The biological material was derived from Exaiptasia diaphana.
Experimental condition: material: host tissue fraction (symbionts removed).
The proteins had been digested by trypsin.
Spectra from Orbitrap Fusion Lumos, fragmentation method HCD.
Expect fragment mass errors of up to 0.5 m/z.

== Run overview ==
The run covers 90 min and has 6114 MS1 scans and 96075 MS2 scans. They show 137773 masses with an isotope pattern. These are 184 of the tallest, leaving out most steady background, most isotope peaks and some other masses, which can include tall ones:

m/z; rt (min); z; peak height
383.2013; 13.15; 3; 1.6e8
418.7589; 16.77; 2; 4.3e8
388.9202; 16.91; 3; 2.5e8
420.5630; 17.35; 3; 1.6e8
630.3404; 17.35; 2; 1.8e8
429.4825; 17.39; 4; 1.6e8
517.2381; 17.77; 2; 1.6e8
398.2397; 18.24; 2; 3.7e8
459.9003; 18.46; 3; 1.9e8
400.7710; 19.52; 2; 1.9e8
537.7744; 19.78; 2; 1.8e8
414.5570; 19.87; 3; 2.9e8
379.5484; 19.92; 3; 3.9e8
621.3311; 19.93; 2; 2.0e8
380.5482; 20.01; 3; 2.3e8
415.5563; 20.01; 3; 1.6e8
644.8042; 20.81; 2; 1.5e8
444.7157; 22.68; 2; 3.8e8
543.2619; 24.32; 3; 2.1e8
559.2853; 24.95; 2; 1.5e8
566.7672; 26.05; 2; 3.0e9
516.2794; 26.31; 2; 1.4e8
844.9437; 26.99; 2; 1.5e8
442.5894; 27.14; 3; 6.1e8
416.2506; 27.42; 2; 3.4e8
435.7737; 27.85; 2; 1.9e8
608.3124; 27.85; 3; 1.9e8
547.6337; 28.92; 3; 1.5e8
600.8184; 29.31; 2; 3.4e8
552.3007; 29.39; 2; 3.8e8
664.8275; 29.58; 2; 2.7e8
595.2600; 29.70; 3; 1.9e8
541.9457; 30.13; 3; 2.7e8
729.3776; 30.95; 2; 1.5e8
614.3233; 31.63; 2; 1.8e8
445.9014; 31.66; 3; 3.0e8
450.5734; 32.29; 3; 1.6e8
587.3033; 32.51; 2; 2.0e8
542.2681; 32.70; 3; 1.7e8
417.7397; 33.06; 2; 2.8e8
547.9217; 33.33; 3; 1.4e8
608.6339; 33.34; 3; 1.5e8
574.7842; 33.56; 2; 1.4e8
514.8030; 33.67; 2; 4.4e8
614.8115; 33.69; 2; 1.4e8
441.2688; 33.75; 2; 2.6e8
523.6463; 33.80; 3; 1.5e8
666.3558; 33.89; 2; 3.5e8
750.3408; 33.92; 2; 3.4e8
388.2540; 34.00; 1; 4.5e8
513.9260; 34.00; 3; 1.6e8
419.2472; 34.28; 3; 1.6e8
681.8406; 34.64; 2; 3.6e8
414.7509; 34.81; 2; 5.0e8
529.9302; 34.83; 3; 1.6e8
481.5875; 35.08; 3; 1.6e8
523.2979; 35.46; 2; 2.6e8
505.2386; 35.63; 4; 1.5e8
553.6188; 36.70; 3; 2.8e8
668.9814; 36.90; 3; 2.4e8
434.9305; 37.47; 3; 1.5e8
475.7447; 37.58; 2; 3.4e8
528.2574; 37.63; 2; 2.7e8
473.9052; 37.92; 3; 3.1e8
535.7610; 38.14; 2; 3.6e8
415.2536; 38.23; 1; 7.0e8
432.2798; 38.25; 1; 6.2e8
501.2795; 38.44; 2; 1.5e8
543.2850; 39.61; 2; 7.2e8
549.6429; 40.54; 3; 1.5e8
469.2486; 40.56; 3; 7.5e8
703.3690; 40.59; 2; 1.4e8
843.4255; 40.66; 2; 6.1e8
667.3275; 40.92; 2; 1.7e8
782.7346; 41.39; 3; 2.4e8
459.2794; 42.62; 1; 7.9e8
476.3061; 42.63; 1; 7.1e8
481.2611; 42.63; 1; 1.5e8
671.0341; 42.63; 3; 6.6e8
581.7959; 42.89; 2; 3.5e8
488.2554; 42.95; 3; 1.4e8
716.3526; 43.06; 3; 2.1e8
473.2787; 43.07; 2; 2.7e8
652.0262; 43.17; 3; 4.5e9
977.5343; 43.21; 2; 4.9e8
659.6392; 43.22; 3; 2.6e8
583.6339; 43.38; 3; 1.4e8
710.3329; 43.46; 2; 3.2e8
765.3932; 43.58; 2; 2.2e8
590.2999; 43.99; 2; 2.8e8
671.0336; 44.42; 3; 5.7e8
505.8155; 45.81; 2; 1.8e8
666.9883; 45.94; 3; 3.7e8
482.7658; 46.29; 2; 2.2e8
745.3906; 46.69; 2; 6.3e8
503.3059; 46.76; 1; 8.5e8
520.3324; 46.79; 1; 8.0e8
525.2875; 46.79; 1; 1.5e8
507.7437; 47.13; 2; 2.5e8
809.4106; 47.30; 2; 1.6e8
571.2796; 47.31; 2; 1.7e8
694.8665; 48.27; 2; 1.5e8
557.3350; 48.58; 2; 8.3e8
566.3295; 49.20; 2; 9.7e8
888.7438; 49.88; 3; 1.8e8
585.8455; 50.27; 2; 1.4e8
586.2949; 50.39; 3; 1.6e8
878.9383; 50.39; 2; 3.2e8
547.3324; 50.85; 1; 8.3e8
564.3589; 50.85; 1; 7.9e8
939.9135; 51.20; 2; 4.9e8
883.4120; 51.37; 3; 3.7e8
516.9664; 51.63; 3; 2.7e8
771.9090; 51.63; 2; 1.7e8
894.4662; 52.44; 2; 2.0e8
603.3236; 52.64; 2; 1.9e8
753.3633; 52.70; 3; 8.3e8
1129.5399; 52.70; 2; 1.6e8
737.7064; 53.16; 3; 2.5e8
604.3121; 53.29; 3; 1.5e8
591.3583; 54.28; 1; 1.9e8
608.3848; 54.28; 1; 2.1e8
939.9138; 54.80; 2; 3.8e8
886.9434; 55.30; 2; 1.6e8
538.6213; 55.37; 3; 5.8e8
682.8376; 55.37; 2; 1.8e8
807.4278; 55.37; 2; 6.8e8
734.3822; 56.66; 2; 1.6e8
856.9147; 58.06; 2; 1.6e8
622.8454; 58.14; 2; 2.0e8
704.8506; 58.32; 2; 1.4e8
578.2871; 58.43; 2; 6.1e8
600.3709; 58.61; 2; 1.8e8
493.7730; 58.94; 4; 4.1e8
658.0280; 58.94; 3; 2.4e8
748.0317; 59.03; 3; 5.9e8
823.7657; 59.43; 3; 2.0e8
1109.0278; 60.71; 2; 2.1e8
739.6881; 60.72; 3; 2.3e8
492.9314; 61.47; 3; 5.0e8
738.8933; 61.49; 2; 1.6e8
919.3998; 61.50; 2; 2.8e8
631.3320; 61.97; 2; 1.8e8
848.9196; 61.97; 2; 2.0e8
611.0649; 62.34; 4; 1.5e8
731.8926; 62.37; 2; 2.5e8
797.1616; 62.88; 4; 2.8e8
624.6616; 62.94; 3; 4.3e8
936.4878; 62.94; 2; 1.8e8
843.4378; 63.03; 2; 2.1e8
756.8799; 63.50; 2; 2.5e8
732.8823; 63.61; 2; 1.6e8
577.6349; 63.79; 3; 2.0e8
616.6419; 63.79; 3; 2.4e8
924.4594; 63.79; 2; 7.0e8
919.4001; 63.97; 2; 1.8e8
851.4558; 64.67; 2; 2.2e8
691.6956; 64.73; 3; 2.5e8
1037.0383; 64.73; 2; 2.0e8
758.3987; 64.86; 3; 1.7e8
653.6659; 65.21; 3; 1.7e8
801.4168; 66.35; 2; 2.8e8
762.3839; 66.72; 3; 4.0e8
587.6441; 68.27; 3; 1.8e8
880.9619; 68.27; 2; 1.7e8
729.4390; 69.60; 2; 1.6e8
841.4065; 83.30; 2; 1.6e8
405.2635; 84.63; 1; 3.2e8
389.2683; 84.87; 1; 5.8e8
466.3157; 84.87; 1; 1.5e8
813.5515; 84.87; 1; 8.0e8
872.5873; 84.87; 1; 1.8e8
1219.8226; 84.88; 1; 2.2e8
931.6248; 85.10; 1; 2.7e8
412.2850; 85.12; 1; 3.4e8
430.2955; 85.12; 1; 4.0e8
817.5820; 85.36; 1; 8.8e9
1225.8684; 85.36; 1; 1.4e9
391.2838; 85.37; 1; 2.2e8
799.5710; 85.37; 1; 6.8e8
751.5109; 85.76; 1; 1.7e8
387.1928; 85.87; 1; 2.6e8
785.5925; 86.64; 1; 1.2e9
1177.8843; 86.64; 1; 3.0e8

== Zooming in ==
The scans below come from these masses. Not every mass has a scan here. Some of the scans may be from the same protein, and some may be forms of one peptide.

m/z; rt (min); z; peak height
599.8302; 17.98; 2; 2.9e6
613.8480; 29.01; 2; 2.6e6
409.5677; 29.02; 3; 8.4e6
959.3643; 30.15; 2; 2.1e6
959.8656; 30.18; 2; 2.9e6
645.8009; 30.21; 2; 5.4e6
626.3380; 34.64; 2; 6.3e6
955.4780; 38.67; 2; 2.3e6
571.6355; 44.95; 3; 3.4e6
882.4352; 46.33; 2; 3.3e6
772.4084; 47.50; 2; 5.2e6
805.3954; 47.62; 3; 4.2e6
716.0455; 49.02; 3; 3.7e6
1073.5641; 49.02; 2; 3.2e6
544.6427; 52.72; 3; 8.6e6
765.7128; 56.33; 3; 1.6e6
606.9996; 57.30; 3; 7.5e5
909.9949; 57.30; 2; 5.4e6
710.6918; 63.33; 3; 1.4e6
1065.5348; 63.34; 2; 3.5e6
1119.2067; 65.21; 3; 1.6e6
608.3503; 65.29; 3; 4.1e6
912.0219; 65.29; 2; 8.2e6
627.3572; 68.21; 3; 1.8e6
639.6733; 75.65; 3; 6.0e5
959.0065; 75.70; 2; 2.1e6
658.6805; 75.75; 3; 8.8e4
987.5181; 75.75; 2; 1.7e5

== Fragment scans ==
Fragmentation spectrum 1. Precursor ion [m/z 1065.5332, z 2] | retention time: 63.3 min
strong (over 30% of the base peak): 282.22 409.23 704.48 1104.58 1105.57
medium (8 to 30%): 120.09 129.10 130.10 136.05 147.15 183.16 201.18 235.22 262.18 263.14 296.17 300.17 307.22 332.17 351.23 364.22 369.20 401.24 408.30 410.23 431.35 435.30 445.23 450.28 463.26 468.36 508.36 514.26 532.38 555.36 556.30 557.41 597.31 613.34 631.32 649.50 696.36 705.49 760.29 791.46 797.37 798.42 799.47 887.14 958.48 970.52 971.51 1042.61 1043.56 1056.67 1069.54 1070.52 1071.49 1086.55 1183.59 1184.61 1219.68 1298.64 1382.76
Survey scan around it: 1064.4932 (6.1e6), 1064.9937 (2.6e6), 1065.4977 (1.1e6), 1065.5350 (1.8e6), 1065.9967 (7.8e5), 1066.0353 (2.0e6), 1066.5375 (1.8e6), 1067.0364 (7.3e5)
Leading candidate: VTVYVSVYDPSESPVVFDK, 99%
Source protein: Uncharacterized protein (A0A913X7I8)
Peak annotations: y10+ at 1104.58, b3-H2O+ at 282.22, y6+ at 704.48, y10+ 13C at 1105.57, y3+ at 409.23, b4+ at 463.26, parent-H2O++ at 1056.67, y12+ at 1382.76, b6-H2O+ at 631.32, y2+ at 262.18, immonium F at 120.09, y11+ at 1219.68, y7+ at 791.46, b3+ at 300.17, b4-H2O+ at 445.23, b6+ at 649.50, b2+ at 201.18, a4+ at 435.30, y1-H2O+ at 129.10, y6+ 13C at 705.49, y1+ at 147.15, y4+ at 508.36, immonium Y at 136.05, b2-H2O+ at 183.16, y10-H2O+ at 1086.55

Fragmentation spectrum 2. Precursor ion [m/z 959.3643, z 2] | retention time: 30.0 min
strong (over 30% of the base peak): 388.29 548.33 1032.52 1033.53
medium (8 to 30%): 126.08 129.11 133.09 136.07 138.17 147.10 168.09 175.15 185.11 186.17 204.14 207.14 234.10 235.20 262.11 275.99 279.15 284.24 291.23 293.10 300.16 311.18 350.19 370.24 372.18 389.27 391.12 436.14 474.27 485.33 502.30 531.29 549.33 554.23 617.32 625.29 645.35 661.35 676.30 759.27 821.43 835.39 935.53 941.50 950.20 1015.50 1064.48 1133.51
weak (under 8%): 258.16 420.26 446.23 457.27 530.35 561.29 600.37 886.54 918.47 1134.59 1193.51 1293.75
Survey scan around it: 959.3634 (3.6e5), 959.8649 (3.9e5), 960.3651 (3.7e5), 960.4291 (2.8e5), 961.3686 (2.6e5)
Leading candidate: AYDC(cam)DC(cam)TPNC(cam)LC(cam)PSGK, 99%
Source protein: Uncharacterized protein (A0A913X7I8)
Peak annotations: y9+ at 1032.52, y4+ at 388.29, y5+ at 548.33, y9+ 13C at 1033.53, a2+ at 207.14, y2+ at 204.14, y10+ at 1133.51, immonium Y at 136.07, y7+ at 821.43, y1-H2O+ at 129.11, y3+ at 291.23, y4+ 13C at 389.27, b2+ at 235.20, y9-NH3+ at 1015.50, y2-H2O+ at 186.17, y5-NH3+ at 531.29, b3+ at 350.19, y6+ at 661.35, b5+ at 625.29, y5+ 13C at 549.33, y4-H2O+ at 370.24, y1+ at 147.10, y8+ at 935.53, y11+ at 1293.75, y10+ 13C at 1134.59, y8-NH3+ at 918.47, y5-H2O+ at 530.35

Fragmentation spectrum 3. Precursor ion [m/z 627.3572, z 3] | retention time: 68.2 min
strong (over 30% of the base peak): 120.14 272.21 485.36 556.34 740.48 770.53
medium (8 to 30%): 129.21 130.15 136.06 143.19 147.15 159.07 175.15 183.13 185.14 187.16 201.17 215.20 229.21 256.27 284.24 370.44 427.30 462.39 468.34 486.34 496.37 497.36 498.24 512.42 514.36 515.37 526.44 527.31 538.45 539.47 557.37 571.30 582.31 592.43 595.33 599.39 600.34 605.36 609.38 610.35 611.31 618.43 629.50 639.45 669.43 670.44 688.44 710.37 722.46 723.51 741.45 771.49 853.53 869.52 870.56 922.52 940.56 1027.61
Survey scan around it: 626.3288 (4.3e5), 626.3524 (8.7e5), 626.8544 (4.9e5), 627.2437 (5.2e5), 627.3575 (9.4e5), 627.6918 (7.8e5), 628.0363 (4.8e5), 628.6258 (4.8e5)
Leading candidate: (cam)-ILNNDLLSAVTLAPNVR, 50%; else something unlisted, 50%
Source protein: Uncharacterized protein (A0A913X7I8), if the peptide is right
Peak annotations: y7+ at 770.53, y5+ at 556.34, y4+ at 485.36, b6+ at 740.48, b5-NH3+ at 610.35, y6+ at 669.43, a2+ at 256.27, a1+ at 143.19, y7+ 13C at 771.49, y1+ at 175.15, b6+ 13C at 741.45, y5+ 13C at 557.37, y4+ 13C at 486.34, y8+ at 869.52, b7+ at 853.53, b2+ at 284.24, a5+ at 599.39, b4+ at 512.42, y10++ at 514.36, y10+ at 1027.61, y9+ or b8+ at 940.56, y8+ 13C at 870.56

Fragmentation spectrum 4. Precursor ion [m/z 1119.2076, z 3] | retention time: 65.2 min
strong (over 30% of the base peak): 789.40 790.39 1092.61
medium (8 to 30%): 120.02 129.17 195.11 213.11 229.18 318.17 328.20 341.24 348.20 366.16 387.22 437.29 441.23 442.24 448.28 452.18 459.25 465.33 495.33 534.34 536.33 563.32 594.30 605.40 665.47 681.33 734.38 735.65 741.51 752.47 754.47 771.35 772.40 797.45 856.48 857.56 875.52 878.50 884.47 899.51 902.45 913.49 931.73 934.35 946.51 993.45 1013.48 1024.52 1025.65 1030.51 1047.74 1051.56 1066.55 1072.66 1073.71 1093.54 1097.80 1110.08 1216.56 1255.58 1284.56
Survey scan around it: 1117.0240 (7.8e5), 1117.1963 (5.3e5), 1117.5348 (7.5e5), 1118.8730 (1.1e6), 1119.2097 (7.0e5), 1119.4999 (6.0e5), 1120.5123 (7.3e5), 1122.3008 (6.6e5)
Leading candidate: IDVIDANDHVPYFSQM(ox)LYSVQIPENTGSGK at M+2, 98%
Source protein: Uncharacterized protein (A0A913X7I8)
Peak annotations: y8+ at 789.40, y8+ 13C at 790.39, b10+ at 1092.61, b16++ at 931.73, y9+ at 902.45, b8+ at 856.48, b4+ at 441.23, b10+ 13C at 1093.54, y10-NH3+ at 1013.48, y10+ at 1030.51, immonium F at 120.02, b3+ at 328.20, b2+ at 229.18, b7+ or b13-H2O++ at 741.51, y12+ at 1216.56, y8-NH3+ at 772.40, y6+ at 563.32, b8+ 13C at 857.56, y16++ or y9-H2O+ at 884.47, b9+ at 993.45, y8-H2O+ at 771.35, y4+ at 348.20

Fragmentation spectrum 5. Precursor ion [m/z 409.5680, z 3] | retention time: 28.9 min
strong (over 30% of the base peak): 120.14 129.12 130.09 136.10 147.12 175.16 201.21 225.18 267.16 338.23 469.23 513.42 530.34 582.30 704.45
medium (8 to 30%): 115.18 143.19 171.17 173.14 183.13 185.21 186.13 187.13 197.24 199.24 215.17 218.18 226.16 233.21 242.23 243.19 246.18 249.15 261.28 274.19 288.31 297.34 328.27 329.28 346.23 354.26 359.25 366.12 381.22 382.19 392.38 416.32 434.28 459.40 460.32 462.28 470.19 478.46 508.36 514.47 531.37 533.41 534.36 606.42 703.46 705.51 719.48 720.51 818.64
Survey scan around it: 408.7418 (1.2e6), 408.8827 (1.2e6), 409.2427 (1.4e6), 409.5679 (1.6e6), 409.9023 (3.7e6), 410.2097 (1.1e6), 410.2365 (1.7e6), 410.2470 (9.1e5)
Leading candidate: AAEHVLFIQAK, 99%
Source protein: Uncharacterized protein (A0A913X7I8)
Peak annotations: y1-H2O+ at 129.12, immonium F at 120.14, y1+ at 147.12, y2-NH3+ at 201.21, y6+ at 719.48, y3-H2O+ at 328.27, b2+ at 143.19, y4+ at 459.40, y5+ at 606.42, y3+ at 346.23, b5+ at 508.36, y2+ at 218.18, a2+ at 115.18, y8++ at 478.46, a4+ at 381.22, y7+ at 818.64, y6+ 13C at 720.51

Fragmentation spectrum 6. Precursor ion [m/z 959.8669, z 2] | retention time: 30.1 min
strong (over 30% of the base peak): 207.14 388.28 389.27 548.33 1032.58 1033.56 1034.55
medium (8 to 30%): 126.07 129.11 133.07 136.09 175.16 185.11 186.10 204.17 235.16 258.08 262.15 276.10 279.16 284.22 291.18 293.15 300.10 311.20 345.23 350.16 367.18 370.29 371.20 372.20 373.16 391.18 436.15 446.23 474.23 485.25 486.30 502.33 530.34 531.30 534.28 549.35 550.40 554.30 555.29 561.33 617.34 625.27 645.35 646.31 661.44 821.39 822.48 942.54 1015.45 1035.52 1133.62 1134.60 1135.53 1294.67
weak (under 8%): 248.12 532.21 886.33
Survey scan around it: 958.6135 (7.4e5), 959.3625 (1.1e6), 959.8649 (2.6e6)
Leading candidate: AYDC(cam)DC(cam)TPNC(cam)LC(cam)PSGK at M+1, 99%
Source protein: Uncharacterized protein (A0A913X7I8)
Peak annotations: y4+ at 388.28, y9+ at 1032.58, y5+ at 548.33, a2+ at 207.14, y4+ 13C at 389.27, immonium Y at 136.09, y2+ at 204.17, y5+ 13C at 549.35, y3+ at 291.18, b3+ at 350.16, y7+ at 821.39, b2+ at 235.16, y1-H2O+ at 129.11, y10+ at 1133.62, y5-NH3+ at 531.30, y6+ at 661.44, y4-H2O+ at 370.29, y9-NH3+ at 1015.45, b5+ at 625.27, y7+ 13C at 822.48, b7+ at 886.33

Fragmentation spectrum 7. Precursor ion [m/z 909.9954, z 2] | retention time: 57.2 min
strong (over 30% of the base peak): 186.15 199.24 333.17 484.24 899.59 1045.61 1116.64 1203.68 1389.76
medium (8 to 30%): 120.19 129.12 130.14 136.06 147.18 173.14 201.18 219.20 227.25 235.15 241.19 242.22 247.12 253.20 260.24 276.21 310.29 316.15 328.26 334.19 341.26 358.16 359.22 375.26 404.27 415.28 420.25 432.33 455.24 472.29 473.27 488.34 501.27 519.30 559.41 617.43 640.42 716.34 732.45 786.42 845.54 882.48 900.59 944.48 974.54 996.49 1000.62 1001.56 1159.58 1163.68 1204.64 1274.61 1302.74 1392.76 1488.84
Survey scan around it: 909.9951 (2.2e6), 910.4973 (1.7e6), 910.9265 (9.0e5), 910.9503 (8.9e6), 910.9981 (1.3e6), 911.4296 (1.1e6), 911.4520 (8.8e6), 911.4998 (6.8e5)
Leading candidate: IITVDNYTPQDSLVIK, 99%
Source protein: Uncharacterized protein (A0A913X7I8)
Peak annotations: y8+ at 899.59, a2+ at 199.24, y2+ at 260.24, y9+ at 1000.62, y8+ 13C at 900.59, b2+ at 227.25, b3-H2O+ at 310.29, y1-H2O+ at 129.12, b3+ at 328.26, y1+ at 147.18, y2-H2O+ at 242.22, y3-H2O+ at 341.26, y5+ at 559.41, y9+ 13C at 1001.56, immonium Y at 136.06, y8-NH3+ at 882.48, y10+ at 1163.68, y4+ at 472.29, y12+ at 1392.76

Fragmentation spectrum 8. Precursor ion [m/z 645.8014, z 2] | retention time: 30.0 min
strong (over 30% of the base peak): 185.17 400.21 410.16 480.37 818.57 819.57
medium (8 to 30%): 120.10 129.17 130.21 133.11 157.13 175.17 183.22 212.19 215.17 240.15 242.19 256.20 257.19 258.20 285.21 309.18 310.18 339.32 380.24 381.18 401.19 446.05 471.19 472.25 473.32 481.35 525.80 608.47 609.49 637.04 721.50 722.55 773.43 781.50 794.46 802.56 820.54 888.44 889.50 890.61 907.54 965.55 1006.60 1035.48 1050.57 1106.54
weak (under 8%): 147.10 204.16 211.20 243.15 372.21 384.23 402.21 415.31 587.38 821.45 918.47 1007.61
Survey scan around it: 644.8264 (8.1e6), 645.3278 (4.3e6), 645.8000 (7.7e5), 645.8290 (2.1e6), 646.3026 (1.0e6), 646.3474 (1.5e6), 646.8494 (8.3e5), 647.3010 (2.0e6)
Leading candidate: ALAFDADDGPNGK, 99%
Source protein: Uncharacterized protein (A0A913X7I8)
Peak annotations: b8+ at 819.57, b2+ at 185.17, a2+ at 157.13, b8+ 13C at 820.54, y1-H2O+ at 129.17, y5+ at 472.25, y9+ at 888.44, y11+ at 1106.54, y10+ at 1035.48, parent-H2O++ at 637.04, y8+ at 773.43, b3+ at 256.20, immonium F at 120.10, y5+ 13C at 473.32, y1+ at 147.10, y6+ at 587.38, y4+ at 415.31, y2+ at 204.16

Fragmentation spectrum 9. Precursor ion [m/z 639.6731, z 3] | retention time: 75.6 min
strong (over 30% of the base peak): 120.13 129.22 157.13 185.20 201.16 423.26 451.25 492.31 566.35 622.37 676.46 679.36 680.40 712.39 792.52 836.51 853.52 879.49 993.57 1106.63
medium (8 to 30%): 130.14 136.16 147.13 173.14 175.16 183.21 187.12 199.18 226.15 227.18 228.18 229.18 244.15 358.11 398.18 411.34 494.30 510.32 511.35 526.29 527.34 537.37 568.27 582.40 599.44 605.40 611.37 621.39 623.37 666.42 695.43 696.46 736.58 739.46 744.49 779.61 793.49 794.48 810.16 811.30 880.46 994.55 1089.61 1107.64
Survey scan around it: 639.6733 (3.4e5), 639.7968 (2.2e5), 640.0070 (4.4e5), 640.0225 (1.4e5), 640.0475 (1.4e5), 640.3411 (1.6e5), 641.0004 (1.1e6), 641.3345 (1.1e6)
Leading candidate: ALENGNIVLNSLLDFER, 99%
Source protein: Uncharacterized protein (A0A913X7I8)
Peak annotations: y5+ at 679.36, immonium F at 120.13, y4+ at 566.35, y8+ at 993.57, y3+ at 451.25, a2+ or y1-H2O+ at 157.13, y7+ at 879.49, y5+ 13C at 680.40, b2+ at 185.20, y9+ at 1106.63, y6+ at 792.52, b7+ at 712.39, b13++ at 676.46, y8+ 13C at 994.55, y1+ at 175.16, b6+ at 599.44, y7+ 13C at 880.46, b7-NH3+ at 695.43, y13-H2O++ at 736.58, y3++ at 226.15, y9-NH3+ at 1089.61, y6+ 13C at 793.49

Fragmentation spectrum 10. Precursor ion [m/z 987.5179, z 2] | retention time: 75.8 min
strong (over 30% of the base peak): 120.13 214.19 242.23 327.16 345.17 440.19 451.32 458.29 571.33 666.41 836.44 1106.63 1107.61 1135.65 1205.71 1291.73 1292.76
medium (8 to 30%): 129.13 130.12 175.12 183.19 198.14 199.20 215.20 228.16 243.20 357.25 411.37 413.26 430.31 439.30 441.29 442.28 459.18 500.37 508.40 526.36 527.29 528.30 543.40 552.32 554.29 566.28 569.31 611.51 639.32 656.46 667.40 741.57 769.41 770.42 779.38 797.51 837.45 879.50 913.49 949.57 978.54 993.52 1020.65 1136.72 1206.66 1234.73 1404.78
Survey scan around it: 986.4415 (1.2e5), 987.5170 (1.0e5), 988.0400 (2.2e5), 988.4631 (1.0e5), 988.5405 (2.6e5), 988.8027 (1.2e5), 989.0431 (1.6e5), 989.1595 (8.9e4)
Relative to scan 9, this peptide measures about 57.02 Da heavier. Shared peaks include scan 9's y1+, y3+, y4+, y7+, y8+ and y9+. Shifted by that mass: scan 9's b2+ to 242.23, b6+ to 656.46, b7+ to 769.41.
Leading candidate: (cam)-ALENGNIVLNSLLDFER, 85%; else something unlisted, 15%
Source protein: Uncharacterized protein (A0A913X7I8)
Peak annotations: y10+ at 1205.71, y9+ at 1106.63, a2+ at 214.19, b2+ at 242.23, y9+ 13C at 1107.61, immonium F at 120.13, y3+ at 451.32, y10+ 13C at 1206.66, b1+ at 129.13, b7+ at 769.41, y1+ at 175.12, y4+ at 566.28, b6+ at 656.46, y8+ at 993.52, b6-NH3+ at 639.32, y7+ at 879.50, parent-H2O++ at 978.54

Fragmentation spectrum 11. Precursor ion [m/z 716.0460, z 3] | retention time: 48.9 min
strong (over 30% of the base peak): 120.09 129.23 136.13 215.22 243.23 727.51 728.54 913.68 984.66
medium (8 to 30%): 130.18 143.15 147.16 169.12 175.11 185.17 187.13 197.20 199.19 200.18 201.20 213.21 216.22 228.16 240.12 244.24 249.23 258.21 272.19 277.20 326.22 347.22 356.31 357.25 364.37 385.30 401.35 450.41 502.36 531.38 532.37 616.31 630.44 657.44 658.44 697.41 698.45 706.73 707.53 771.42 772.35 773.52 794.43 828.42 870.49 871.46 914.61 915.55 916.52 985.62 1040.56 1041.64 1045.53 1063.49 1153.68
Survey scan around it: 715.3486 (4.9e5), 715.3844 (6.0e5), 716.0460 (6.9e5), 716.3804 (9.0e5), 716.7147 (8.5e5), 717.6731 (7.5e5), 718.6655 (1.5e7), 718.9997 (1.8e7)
Leading candidate: IEASTGSSSDQVASVPVAITVK, 99%
Source protein: Uncharacterized protein (A0A913X7I8)
Peak annotations: y7+ at 727.51, y1-H2O+ at 129.23, y10+ at 984.66, b2+ at 243.23, y7+ 13C at 728.54, a2+ at 215.22, y9+ at 913.68, y16++ at 794.43, y7++ at 364.37, y10+ 13C at 985.62, y14++ at 707.53, b11+ at 1063.49, b11-H2O+ at 1045.53, y5+ at 531.38, y6+ at 630.44, y2-H2O+ at 228.16, y3+ at 347.22, b4+ at 401.35, b5+ at 502.36, y1+ at 147.16

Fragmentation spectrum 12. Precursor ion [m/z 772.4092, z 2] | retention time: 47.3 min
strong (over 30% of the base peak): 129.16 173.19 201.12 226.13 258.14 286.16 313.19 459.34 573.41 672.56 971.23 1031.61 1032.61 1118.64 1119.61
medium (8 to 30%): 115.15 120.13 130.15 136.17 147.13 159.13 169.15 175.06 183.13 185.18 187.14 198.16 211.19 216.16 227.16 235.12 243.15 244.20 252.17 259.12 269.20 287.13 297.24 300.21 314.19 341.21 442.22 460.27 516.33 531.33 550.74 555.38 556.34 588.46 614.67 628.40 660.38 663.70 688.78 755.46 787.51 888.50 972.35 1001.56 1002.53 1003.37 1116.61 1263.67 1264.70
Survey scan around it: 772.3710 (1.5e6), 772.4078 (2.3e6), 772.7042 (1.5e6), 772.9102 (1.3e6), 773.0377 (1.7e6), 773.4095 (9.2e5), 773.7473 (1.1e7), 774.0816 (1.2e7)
Leading candidate: SLPQSPFTINPNTK, 99%
Source protein: Uncharacterized protein (A0A913X7I8)
Peak annotations: y9+ at 1031.61, y10+ at 1118.64, y4+ at 459.34, a2+ at 173.19, y1-H2O+ at 129.16, y12++ at 672.56, y9+ 13C at 1032.61, y5+ at 573.41, y10+ 13C at 1119.61, b2+ at 201.12, immonium F at 120.13, b2-H2O+ at 183.13, y7+ at 787.51, y1+ at 147.13, y4+ 13C at 460.27, y5-NH3+ at 556.34, y5-H2O+ at 555.38, y9++ at 516.33

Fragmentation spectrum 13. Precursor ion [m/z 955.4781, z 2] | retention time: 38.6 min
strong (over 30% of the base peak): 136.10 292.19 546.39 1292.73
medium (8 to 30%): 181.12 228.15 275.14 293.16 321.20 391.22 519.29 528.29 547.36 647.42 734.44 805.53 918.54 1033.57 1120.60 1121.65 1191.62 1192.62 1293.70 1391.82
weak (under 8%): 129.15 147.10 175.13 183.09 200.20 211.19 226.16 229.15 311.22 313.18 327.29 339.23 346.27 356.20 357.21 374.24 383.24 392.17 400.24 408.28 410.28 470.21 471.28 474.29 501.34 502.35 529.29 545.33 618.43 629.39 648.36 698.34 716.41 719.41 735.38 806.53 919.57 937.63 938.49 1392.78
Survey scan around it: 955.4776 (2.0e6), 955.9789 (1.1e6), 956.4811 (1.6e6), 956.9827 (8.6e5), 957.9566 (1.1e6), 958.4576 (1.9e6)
Leading candidate: YQVQVTASDIASTPQSSK, 99%
Source protein: Uncharacterized protein (A0A913X7I8)
Peak annotations: y5+ at 546.39, b2+ at 292.19, y13+ at 1292.73, y11+ at 1120.60, y8+ at 805.53, y7+ at 734.44, b3+ at 391.22, y5+ 13C at 547.36, y13+ 13C at 1293.70, y12+ at 1191.62, y9+ at 918.54, y6+ at 647.42, b4+ at 519.29, y14+ at 1391.82, y3+ at 321.20, b2-NH3+ at 275.14, y10+ at 1033.57, y11+ 13C at 1121.65, y5-H2O+ at 528.29, y12+ 13C at 1192.62, b5+ at 618.43, y8+ 13C at 806.53, y7+ 13C at 735.38, y6+ 13C at 648.36, y1-H2O+ at 129.15, b4-H2O+ at 501.34, y14+ 13C at 1392.78, b3-NH3+ at 374.24, y1+ at 147.10, b3+ 13C at 392.17, y9+ 13C at 919.57, y7-H2O+ at 716.41, y6-H2O+ at 629.39, b6+ at 719.41

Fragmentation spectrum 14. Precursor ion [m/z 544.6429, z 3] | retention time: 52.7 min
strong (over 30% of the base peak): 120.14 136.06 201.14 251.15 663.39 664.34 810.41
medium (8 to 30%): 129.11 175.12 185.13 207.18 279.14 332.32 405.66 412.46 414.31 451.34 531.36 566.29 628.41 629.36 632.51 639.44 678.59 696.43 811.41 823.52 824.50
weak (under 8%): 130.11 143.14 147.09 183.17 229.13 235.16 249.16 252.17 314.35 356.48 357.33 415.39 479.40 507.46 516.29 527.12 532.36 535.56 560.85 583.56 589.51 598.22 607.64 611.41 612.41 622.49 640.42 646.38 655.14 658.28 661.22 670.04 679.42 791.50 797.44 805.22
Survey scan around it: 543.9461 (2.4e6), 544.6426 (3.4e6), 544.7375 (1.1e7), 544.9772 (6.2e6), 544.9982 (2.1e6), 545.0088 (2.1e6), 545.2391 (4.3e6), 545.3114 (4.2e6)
Leading candidate: AKQPLTGIPSPFTFK, 90%
Source protein: Uncharacterized protein (A0A913X7I8)
Peak annotations: immonium F at 120.14, y7+ at 823.52, y1-H2O+ at 129.11, y5+ or b6+ at 639.44, b8++ at 405.66, y7+ 13C at 824.50, y7++ at 412.46, b7+ at 696.43, b13++ at 670.04, b2-NH3+ at 183.17, y1+ at 147.09

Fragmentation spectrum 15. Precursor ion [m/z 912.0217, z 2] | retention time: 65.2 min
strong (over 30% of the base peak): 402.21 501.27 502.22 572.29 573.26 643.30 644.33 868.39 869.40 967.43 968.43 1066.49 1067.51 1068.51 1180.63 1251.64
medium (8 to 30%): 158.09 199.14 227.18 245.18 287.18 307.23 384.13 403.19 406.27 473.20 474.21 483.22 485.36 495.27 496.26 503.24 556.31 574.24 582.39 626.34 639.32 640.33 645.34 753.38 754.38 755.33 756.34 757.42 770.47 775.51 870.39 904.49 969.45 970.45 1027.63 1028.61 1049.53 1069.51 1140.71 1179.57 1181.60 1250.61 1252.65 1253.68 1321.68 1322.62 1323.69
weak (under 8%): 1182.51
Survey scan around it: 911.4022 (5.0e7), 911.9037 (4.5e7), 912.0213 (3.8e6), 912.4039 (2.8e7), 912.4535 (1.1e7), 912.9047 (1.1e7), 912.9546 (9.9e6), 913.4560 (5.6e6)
Leading candidate: ILNNDLLSAVTLAPNVR, 90%
Source protein: Uncharacterized protein (A0A913X7I8)
Peak annotations: y8+ at 869.40, y7-NH3+ at 753.38, y10+ at 1027.63, y8+ 13C at 870.39, y11+ at 1140.71, y4+ at 485.36, y10+ 13C at 1028.61, y5+ at 556.31, y7+ at 770.47, a2+ at 199.14, b12-NH3+ at 1250.61, y1-NH3+ at 158.09, b13-NH3+ at 1321.68, b2+ at 227.18

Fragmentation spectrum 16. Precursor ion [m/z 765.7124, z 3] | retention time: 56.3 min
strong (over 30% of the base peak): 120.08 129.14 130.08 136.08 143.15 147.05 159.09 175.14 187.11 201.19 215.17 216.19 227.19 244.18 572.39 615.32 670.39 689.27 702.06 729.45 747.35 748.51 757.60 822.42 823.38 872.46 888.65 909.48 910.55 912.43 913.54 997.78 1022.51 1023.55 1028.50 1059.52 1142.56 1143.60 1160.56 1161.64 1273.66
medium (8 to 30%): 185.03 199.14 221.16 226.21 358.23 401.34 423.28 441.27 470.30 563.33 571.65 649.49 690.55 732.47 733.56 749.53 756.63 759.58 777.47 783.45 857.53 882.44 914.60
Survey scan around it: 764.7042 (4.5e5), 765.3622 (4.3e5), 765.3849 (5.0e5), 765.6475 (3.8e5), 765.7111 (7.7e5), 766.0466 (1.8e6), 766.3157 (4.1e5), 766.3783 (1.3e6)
Leading candidate: KGTPNGDLEFTILSGNNGDAFK, 90%
Source protein: Uncharacterized protein (A0A913X7I8)
Peak annotations: immonium F at 120.08, y9+ at 909.48, y1-H2O+ at 129.14, y10+ at 1022.51, y9+ 13C at 910.55, b9+ at 912.43, y8+ at 822.42, b11+ at 1160.56, y1+ at 147.05, y10+ 13C at 1023.55, b7+ at 670.39, b10+ at 1059.52, y8+ 13C at 823.38, b11+ 13C at 1161.64, b12+ at 1273.66, b8+ at 783.45, a5+ at 470.30

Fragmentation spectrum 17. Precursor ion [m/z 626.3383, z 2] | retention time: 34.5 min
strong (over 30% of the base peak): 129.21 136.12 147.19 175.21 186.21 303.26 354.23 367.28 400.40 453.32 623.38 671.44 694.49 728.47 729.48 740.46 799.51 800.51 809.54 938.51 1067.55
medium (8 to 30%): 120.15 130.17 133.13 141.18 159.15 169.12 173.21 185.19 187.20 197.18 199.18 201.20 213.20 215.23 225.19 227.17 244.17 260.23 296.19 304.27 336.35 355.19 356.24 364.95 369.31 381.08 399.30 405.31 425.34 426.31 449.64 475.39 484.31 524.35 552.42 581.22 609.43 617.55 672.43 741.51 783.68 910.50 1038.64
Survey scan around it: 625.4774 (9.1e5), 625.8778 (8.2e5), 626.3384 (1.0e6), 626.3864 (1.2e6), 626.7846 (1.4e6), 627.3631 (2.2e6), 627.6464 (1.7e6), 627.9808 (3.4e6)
Leading candidate: (pyro)-QLEVAGPVGDKR, 99%
Source protein: Uncharacterized protein (A0A913X7I8)
Peak annotations: y7+ at 728.47, y8+ at 799.51, b3+ at 354.23, y2+ at 303.26, y7+ 13C at 729.48, y8++ at 400.40, y1+ at 175.21, b4+ at 453.32, y8+ 13C at 800.51, y6+ at 671.44, a4+ at 425.34, y4+ at 475.39, y7++ at 364.95, y6++ or b3-H2O+ at 336.35, b2+ at 225.19, a2+ at 197.18, y6+ 13C at 672.43, b5+ at 524.35, b3+ 13C at 355.19, parent-H2O++ at 617.55, b6+ at 581.22

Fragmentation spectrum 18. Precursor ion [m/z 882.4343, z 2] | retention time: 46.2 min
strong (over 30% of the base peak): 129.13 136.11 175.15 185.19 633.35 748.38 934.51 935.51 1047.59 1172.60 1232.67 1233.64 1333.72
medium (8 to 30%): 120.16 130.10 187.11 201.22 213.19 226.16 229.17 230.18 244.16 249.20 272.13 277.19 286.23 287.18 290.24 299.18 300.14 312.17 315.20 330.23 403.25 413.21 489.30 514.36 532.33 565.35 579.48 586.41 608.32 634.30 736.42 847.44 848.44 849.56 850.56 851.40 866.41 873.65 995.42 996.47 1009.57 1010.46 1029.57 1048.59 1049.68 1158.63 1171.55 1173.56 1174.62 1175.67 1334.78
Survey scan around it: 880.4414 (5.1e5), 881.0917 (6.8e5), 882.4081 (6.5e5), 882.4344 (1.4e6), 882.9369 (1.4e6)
Leading candidate: IDTTTGQLSVDTELDR, 99%
Source protein: Uncharacterized protein (A0A913X7I8)
Peak annotations: y8+ at 934.51, y11+ at 1232.67, y9+ at 1047.59, y1+ at 175.15, y5+ at 633.35, y11+ 13C at 1233.64, y8+ 13C at 935.51, y12+ at 1333.72, y6+ at 748.38, y9+ 13C at 1048.59, y7+ at 847.44, b2+ at 229.17, y3+ at 403.25, y10+ at 1175.67, y10-NH3+ at 1158.63, y9-H2O+ at 1029.57, b3+ at 330.23, y5+ 13C at 634.30, y4+ or b5+ at 532.33, b3-H2O+ at 312.17, y12+ 13C at 1334.78, a2+ at 201.22, b4-H2O+ at 413.21, y2+ at 290.24, parent-H2O++ at 873.65, y7+ 13C at 848.44, b5-H2O+ or y4-H2O+ at 514.36

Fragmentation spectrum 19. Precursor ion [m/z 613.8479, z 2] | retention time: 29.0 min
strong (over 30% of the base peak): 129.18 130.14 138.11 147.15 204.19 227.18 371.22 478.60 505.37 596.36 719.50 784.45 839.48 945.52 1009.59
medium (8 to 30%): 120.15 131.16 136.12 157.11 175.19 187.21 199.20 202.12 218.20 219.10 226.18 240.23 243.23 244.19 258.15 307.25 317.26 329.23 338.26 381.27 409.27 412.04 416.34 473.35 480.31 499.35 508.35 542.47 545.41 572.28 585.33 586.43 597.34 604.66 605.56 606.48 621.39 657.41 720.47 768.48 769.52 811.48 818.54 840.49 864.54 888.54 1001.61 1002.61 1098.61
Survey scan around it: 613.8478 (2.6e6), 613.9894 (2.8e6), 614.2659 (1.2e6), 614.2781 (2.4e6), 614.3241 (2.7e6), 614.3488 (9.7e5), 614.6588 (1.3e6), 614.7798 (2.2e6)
The same neutral mass as scan 5, at another charge and at about the same time. Shared peaks include that scan's b5+, y1+, y2+, y6+, y7+ and y8++.
Leading candidate: AAEHVLFIQAK, 99%
Source protein: Uncharacterized protein (A0A913X7I8)
Peak annotations: y1-H2O+ at 129.18, b9++ at 505.37, b9+ at 1009.59, y1+ at 147.15, y6+ at 719.50, y8++ at 478.60, b7+ at 768.48, b4+ at 409.27, y7+ at 818.54, b5+ at 508.35, a3+ at 244.19, y2+ at 218.20, a5+ at 480.31, b6+ at 621.39, a4+ at 381.27, y3-NH3+ at 329.23, immonium F at 120.15, b7+ 13C at 769.52

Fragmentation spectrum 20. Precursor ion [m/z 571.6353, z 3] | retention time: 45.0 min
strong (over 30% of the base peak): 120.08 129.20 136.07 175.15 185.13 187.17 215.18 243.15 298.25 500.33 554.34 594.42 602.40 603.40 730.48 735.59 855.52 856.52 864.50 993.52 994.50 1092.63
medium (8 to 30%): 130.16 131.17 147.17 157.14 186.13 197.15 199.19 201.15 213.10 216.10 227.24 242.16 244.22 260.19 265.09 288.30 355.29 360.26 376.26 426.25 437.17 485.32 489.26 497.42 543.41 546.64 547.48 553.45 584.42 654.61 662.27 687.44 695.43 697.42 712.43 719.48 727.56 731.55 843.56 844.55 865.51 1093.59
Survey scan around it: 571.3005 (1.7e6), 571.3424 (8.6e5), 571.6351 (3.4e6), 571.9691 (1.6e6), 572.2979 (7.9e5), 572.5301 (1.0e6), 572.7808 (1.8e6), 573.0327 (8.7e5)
Leading candidate: LEYTIVEGNVGDKFK at M+1, 99%
Source protein: Uncharacterized protein (A0A913X7I8)
Peak annotations: a2+ at 215.18, b2+ at 243.15, y1-H2O+ at 129.20, immonium F at 120.08, immonium Y at 136.07, y11++ at 603.40, y10+ at 1092.63, y8+ at 864.50, y9+ at 993.52, y13++ at 735.59, b5-H2O+ at 602.40, y5+ at 594.42, y9+ 13C at 994.50, b6+ at 719.48, y1+ at 147.17, y9++ at 497.42, y10+ 13C at 1093.59, y8+ 13C at 865.51, b4-H2O+ at 489.26

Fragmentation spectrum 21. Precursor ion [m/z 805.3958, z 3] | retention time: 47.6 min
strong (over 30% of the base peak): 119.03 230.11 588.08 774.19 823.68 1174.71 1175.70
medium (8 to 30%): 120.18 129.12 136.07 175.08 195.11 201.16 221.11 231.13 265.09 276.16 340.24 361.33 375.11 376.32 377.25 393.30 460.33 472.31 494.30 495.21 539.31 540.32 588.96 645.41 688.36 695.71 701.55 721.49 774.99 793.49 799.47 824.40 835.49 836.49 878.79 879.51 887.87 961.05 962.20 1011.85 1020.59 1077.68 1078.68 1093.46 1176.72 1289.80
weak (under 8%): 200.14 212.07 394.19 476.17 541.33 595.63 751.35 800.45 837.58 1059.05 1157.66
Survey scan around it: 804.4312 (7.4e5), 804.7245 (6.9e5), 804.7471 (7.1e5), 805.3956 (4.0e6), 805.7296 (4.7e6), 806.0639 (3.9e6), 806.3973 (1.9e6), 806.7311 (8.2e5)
Leading candidate: TQYTFQVGAEDPGGKNNFVSVR, 99%
Source protein: Uncharacterized protein (A0A913X7I8)
Peak annotations: y11+ at 1174.71, y11++ at 588.08, y11+ 13C at 1175.70, b2+ at 230.11, y15++ at 774.19, y16++ at 823.68, y7+ at 835.49, y20++ at 1093.46, y18++ at 961.05, y3+ at 361.33, immonium Y at 136.07, y12++ at 645.41, y4+ at 460.33, y17++ at 887.87, y7+ 13C at 836.49, y10+ at 1077.68, b3+ at 393.30, y12+ at 1289.80, b3-H2O+ at 375.11, y9+ at 1020.59, y10++ at 539.31, y6+ at 721.49, b4+ at 494.30, y19++ at 1011.85, y1+ at 175.08, y10+ 13C at 1078.68, parent-H2O+++ at 799.47, b6-H2O+ at 751.35, b4-H2O+ at 476.17, b2-H2O+ at 212.07

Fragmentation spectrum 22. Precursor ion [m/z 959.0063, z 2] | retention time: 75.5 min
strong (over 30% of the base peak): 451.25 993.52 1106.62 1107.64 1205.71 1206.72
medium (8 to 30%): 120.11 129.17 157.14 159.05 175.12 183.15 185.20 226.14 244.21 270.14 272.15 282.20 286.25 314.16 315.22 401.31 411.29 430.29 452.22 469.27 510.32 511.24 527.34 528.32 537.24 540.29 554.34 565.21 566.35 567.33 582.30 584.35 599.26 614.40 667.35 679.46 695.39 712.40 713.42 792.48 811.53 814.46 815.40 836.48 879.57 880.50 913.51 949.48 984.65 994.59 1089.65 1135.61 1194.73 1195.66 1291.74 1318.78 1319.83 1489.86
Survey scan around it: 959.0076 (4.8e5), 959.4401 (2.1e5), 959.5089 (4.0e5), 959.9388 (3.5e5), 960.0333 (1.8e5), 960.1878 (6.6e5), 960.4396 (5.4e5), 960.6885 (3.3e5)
Same neutral mass as scan 9, in a different charge state and at about the same time. The peaks in common include that scan's y1+, y3+, y4+, y5+, y6+, y7+, y8+ and y9+.
Leading candidate: ALENGNIVLNSLLDFER, 99%
Source protein: Uncharacterized protein (A0A913X7I8)
Peak annotations: y10+ at 1205.71, y9+ at 1106.62, y10+ 13C at 1206.72, y8+ at 993.52, y9+ 13C at 1107.64, y3+ at 451.25, b2+ at 185.20, y7+ at 879.57, y8+ 13C at 994.59, a2+ or y1-H2O+ at 157.14, y11+ at 1318.78, b6-NH3+ at 582.30, y4+ at 566.35, y5+ at 679.46, b7-NH3+ at 695.39, y6+ at 792.48, y1+ at 175.12, y11+ 13C at 1319.83, b4-NH3+ at 411.29, y9-NH3+ at 1089.65, b7+ at 712.40, b6+ at 599.26, b3+ at 314.16, a3+ at 286.25, y3+ 13C at 452.22, y7+ 13C at 880.50, immonium F at 120.11, b8+ at 811.53, y13+ at 1489.86

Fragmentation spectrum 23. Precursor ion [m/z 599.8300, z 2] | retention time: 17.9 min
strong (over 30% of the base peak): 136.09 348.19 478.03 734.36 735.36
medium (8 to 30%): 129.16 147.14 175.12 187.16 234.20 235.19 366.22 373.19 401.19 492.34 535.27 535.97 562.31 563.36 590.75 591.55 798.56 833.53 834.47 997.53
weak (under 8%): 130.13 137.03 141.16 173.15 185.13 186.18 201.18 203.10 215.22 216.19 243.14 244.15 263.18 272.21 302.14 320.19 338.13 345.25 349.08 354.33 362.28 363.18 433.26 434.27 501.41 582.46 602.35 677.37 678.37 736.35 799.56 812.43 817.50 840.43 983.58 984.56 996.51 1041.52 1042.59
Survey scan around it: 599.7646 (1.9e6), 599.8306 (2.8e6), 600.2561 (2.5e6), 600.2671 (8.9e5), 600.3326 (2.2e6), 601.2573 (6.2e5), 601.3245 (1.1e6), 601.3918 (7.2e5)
Leading candidate: EDRPVGSVIAR, 75%; else something unlisted, 25%
Source protein: Uncharacterized protein (A0A913X7I8), if the peptide is right
Peak annotations: y9++ at 478.03, y1+ at 175.12, parent-H2O++ at 590.75, y8+ at 798.56, y10++ at 535.27, b3+ at 401.19, a3+ at 373.19, y8+ 13C at 799.56, a10+ at 996.51, y6+ at 602.35, a8+ at 812.43, b8+ at 840.43

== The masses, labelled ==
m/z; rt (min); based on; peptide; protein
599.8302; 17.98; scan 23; EDRPVGSVIAR (uncertain); Uncharacterized protein (A0A913X7I8), if the peptide is right
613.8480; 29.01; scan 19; AAEHVLFIQAK; Uncharacterized protein (A0A913X7I8)
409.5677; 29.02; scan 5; AAEHVLFIQAK; Uncharacterized protein (A0A913X7I8)
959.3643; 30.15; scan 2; AYDC(cam)DC(cam)TPNC(cam)LC(cam)PSGK; Uncharacterized protein (A0A913X7I8)
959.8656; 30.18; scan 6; AYDC(cam)DC(cam)TPNC(cam)LC(cam)PSGK at M+1; Uncharacterized protein (A0A913X7I8)
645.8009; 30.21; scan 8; ALAFDADDGPNGK; Uncharacterized protein (A0A913X7I8)
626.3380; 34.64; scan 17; (pyro)-QLEVAGPVGDKR; Uncharacterized protein (A0A913X7I8)
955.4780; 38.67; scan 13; YQVQVTASDIASTPQSSK; Uncharacterized protein (A0A913X7I8)
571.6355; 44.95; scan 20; LEYTIVEGNVGDKFK at M+1; Uncharacterized protein (A0A913X7I8)
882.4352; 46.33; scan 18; IDTTTGQLSVDTELDR; Uncharacterized protein (A0A913X7I8)
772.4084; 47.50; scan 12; SLPQSPFTINPNTK; Uncharacterized protein (A0A913X7I8)
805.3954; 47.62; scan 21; TQYTFQVGAEDPGGKNNFVSVR; Uncharacterized protein (A0A913X7I8)
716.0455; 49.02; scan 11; IEASTGSSSDQVASVPVAITVK; Uncharacterized protein (A0A913X7I8)
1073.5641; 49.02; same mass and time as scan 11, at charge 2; IEASTGSSSDQVASVPVAITVK; Uncharacterized protein (A0A913X7I8)
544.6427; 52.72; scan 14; AKQPLTGIPSPFTFK; Uncharacterized protein (A0A913X7I8)
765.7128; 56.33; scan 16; KGTPNGDLEFTILSGNNGDAFK; Uncharacterized protein (A0A913X7I8)
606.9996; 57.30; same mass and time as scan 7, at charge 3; IITVDNYTPQDSLVIK; Uncharacterized protein (A0A913X7I8)
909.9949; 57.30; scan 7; IITVDNYTPQDSLVIK; Uncharacterized protein (A0A913X7I8)
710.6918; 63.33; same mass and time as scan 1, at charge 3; VTVYVSVYDPSESPVVFDK; Uncharacterized protein (A0A913X7I8)
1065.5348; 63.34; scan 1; VTVYVSVYDPSESPVVFDK; Uncharacterized protein (A0A913X7I8)
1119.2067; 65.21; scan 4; IDVIDANDHVPYFSQM(ox)LYSVQIPENTGSGK at M+2; Uncharacterized protein (A0A913X7I8)
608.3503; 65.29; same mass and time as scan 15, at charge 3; ILNNDLLSAVTLAPNVR; Uncharacterized protein (A0A913X7I8)
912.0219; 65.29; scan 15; ILNNDLLSAVTLAPNVR; Uncharacterized protein (A0A913X7I8)
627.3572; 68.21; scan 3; (cam)-ILNNDLLSAVTLAPNVR (only a guess); Uncharacterized protein (A0A913X7I8), if the peptide is right
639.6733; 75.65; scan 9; ALENGNIVLNSLLDFER; Uncharacterized protein (A0A913X7I8)
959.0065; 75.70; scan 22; ALENGNIVLNSLLDFER; Uncharacterized protein (A0A913X7I8)
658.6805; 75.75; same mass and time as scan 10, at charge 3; (cam)-ALENGNIVLNSLLDFER; Uncharacterized protein (A0A913X7I8)
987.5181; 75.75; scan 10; (cam)-ALENGNIVLNSLLDFER; Uncharacterized protein (A0A913X7I8)

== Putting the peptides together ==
- Scans 1, 2, 4, 5, 6, 7, 8, 9, 10, 11, 12, 13, 14, 15, 16, 17, 18, 19, 20, 21 and 22: 17 peptides of Uncharacterized protein (A0A913X7I8). These scans cover residues 751-772, 940-993, 1106-1134, 1356-1371, 1374-1384, 1441-1462, 1677-1691, 1865-1890, 1958-1989, 2016-2045, 2052-2067 and 2200-2221 of its 4367 residues. Scans 3 and 23 may belong here too.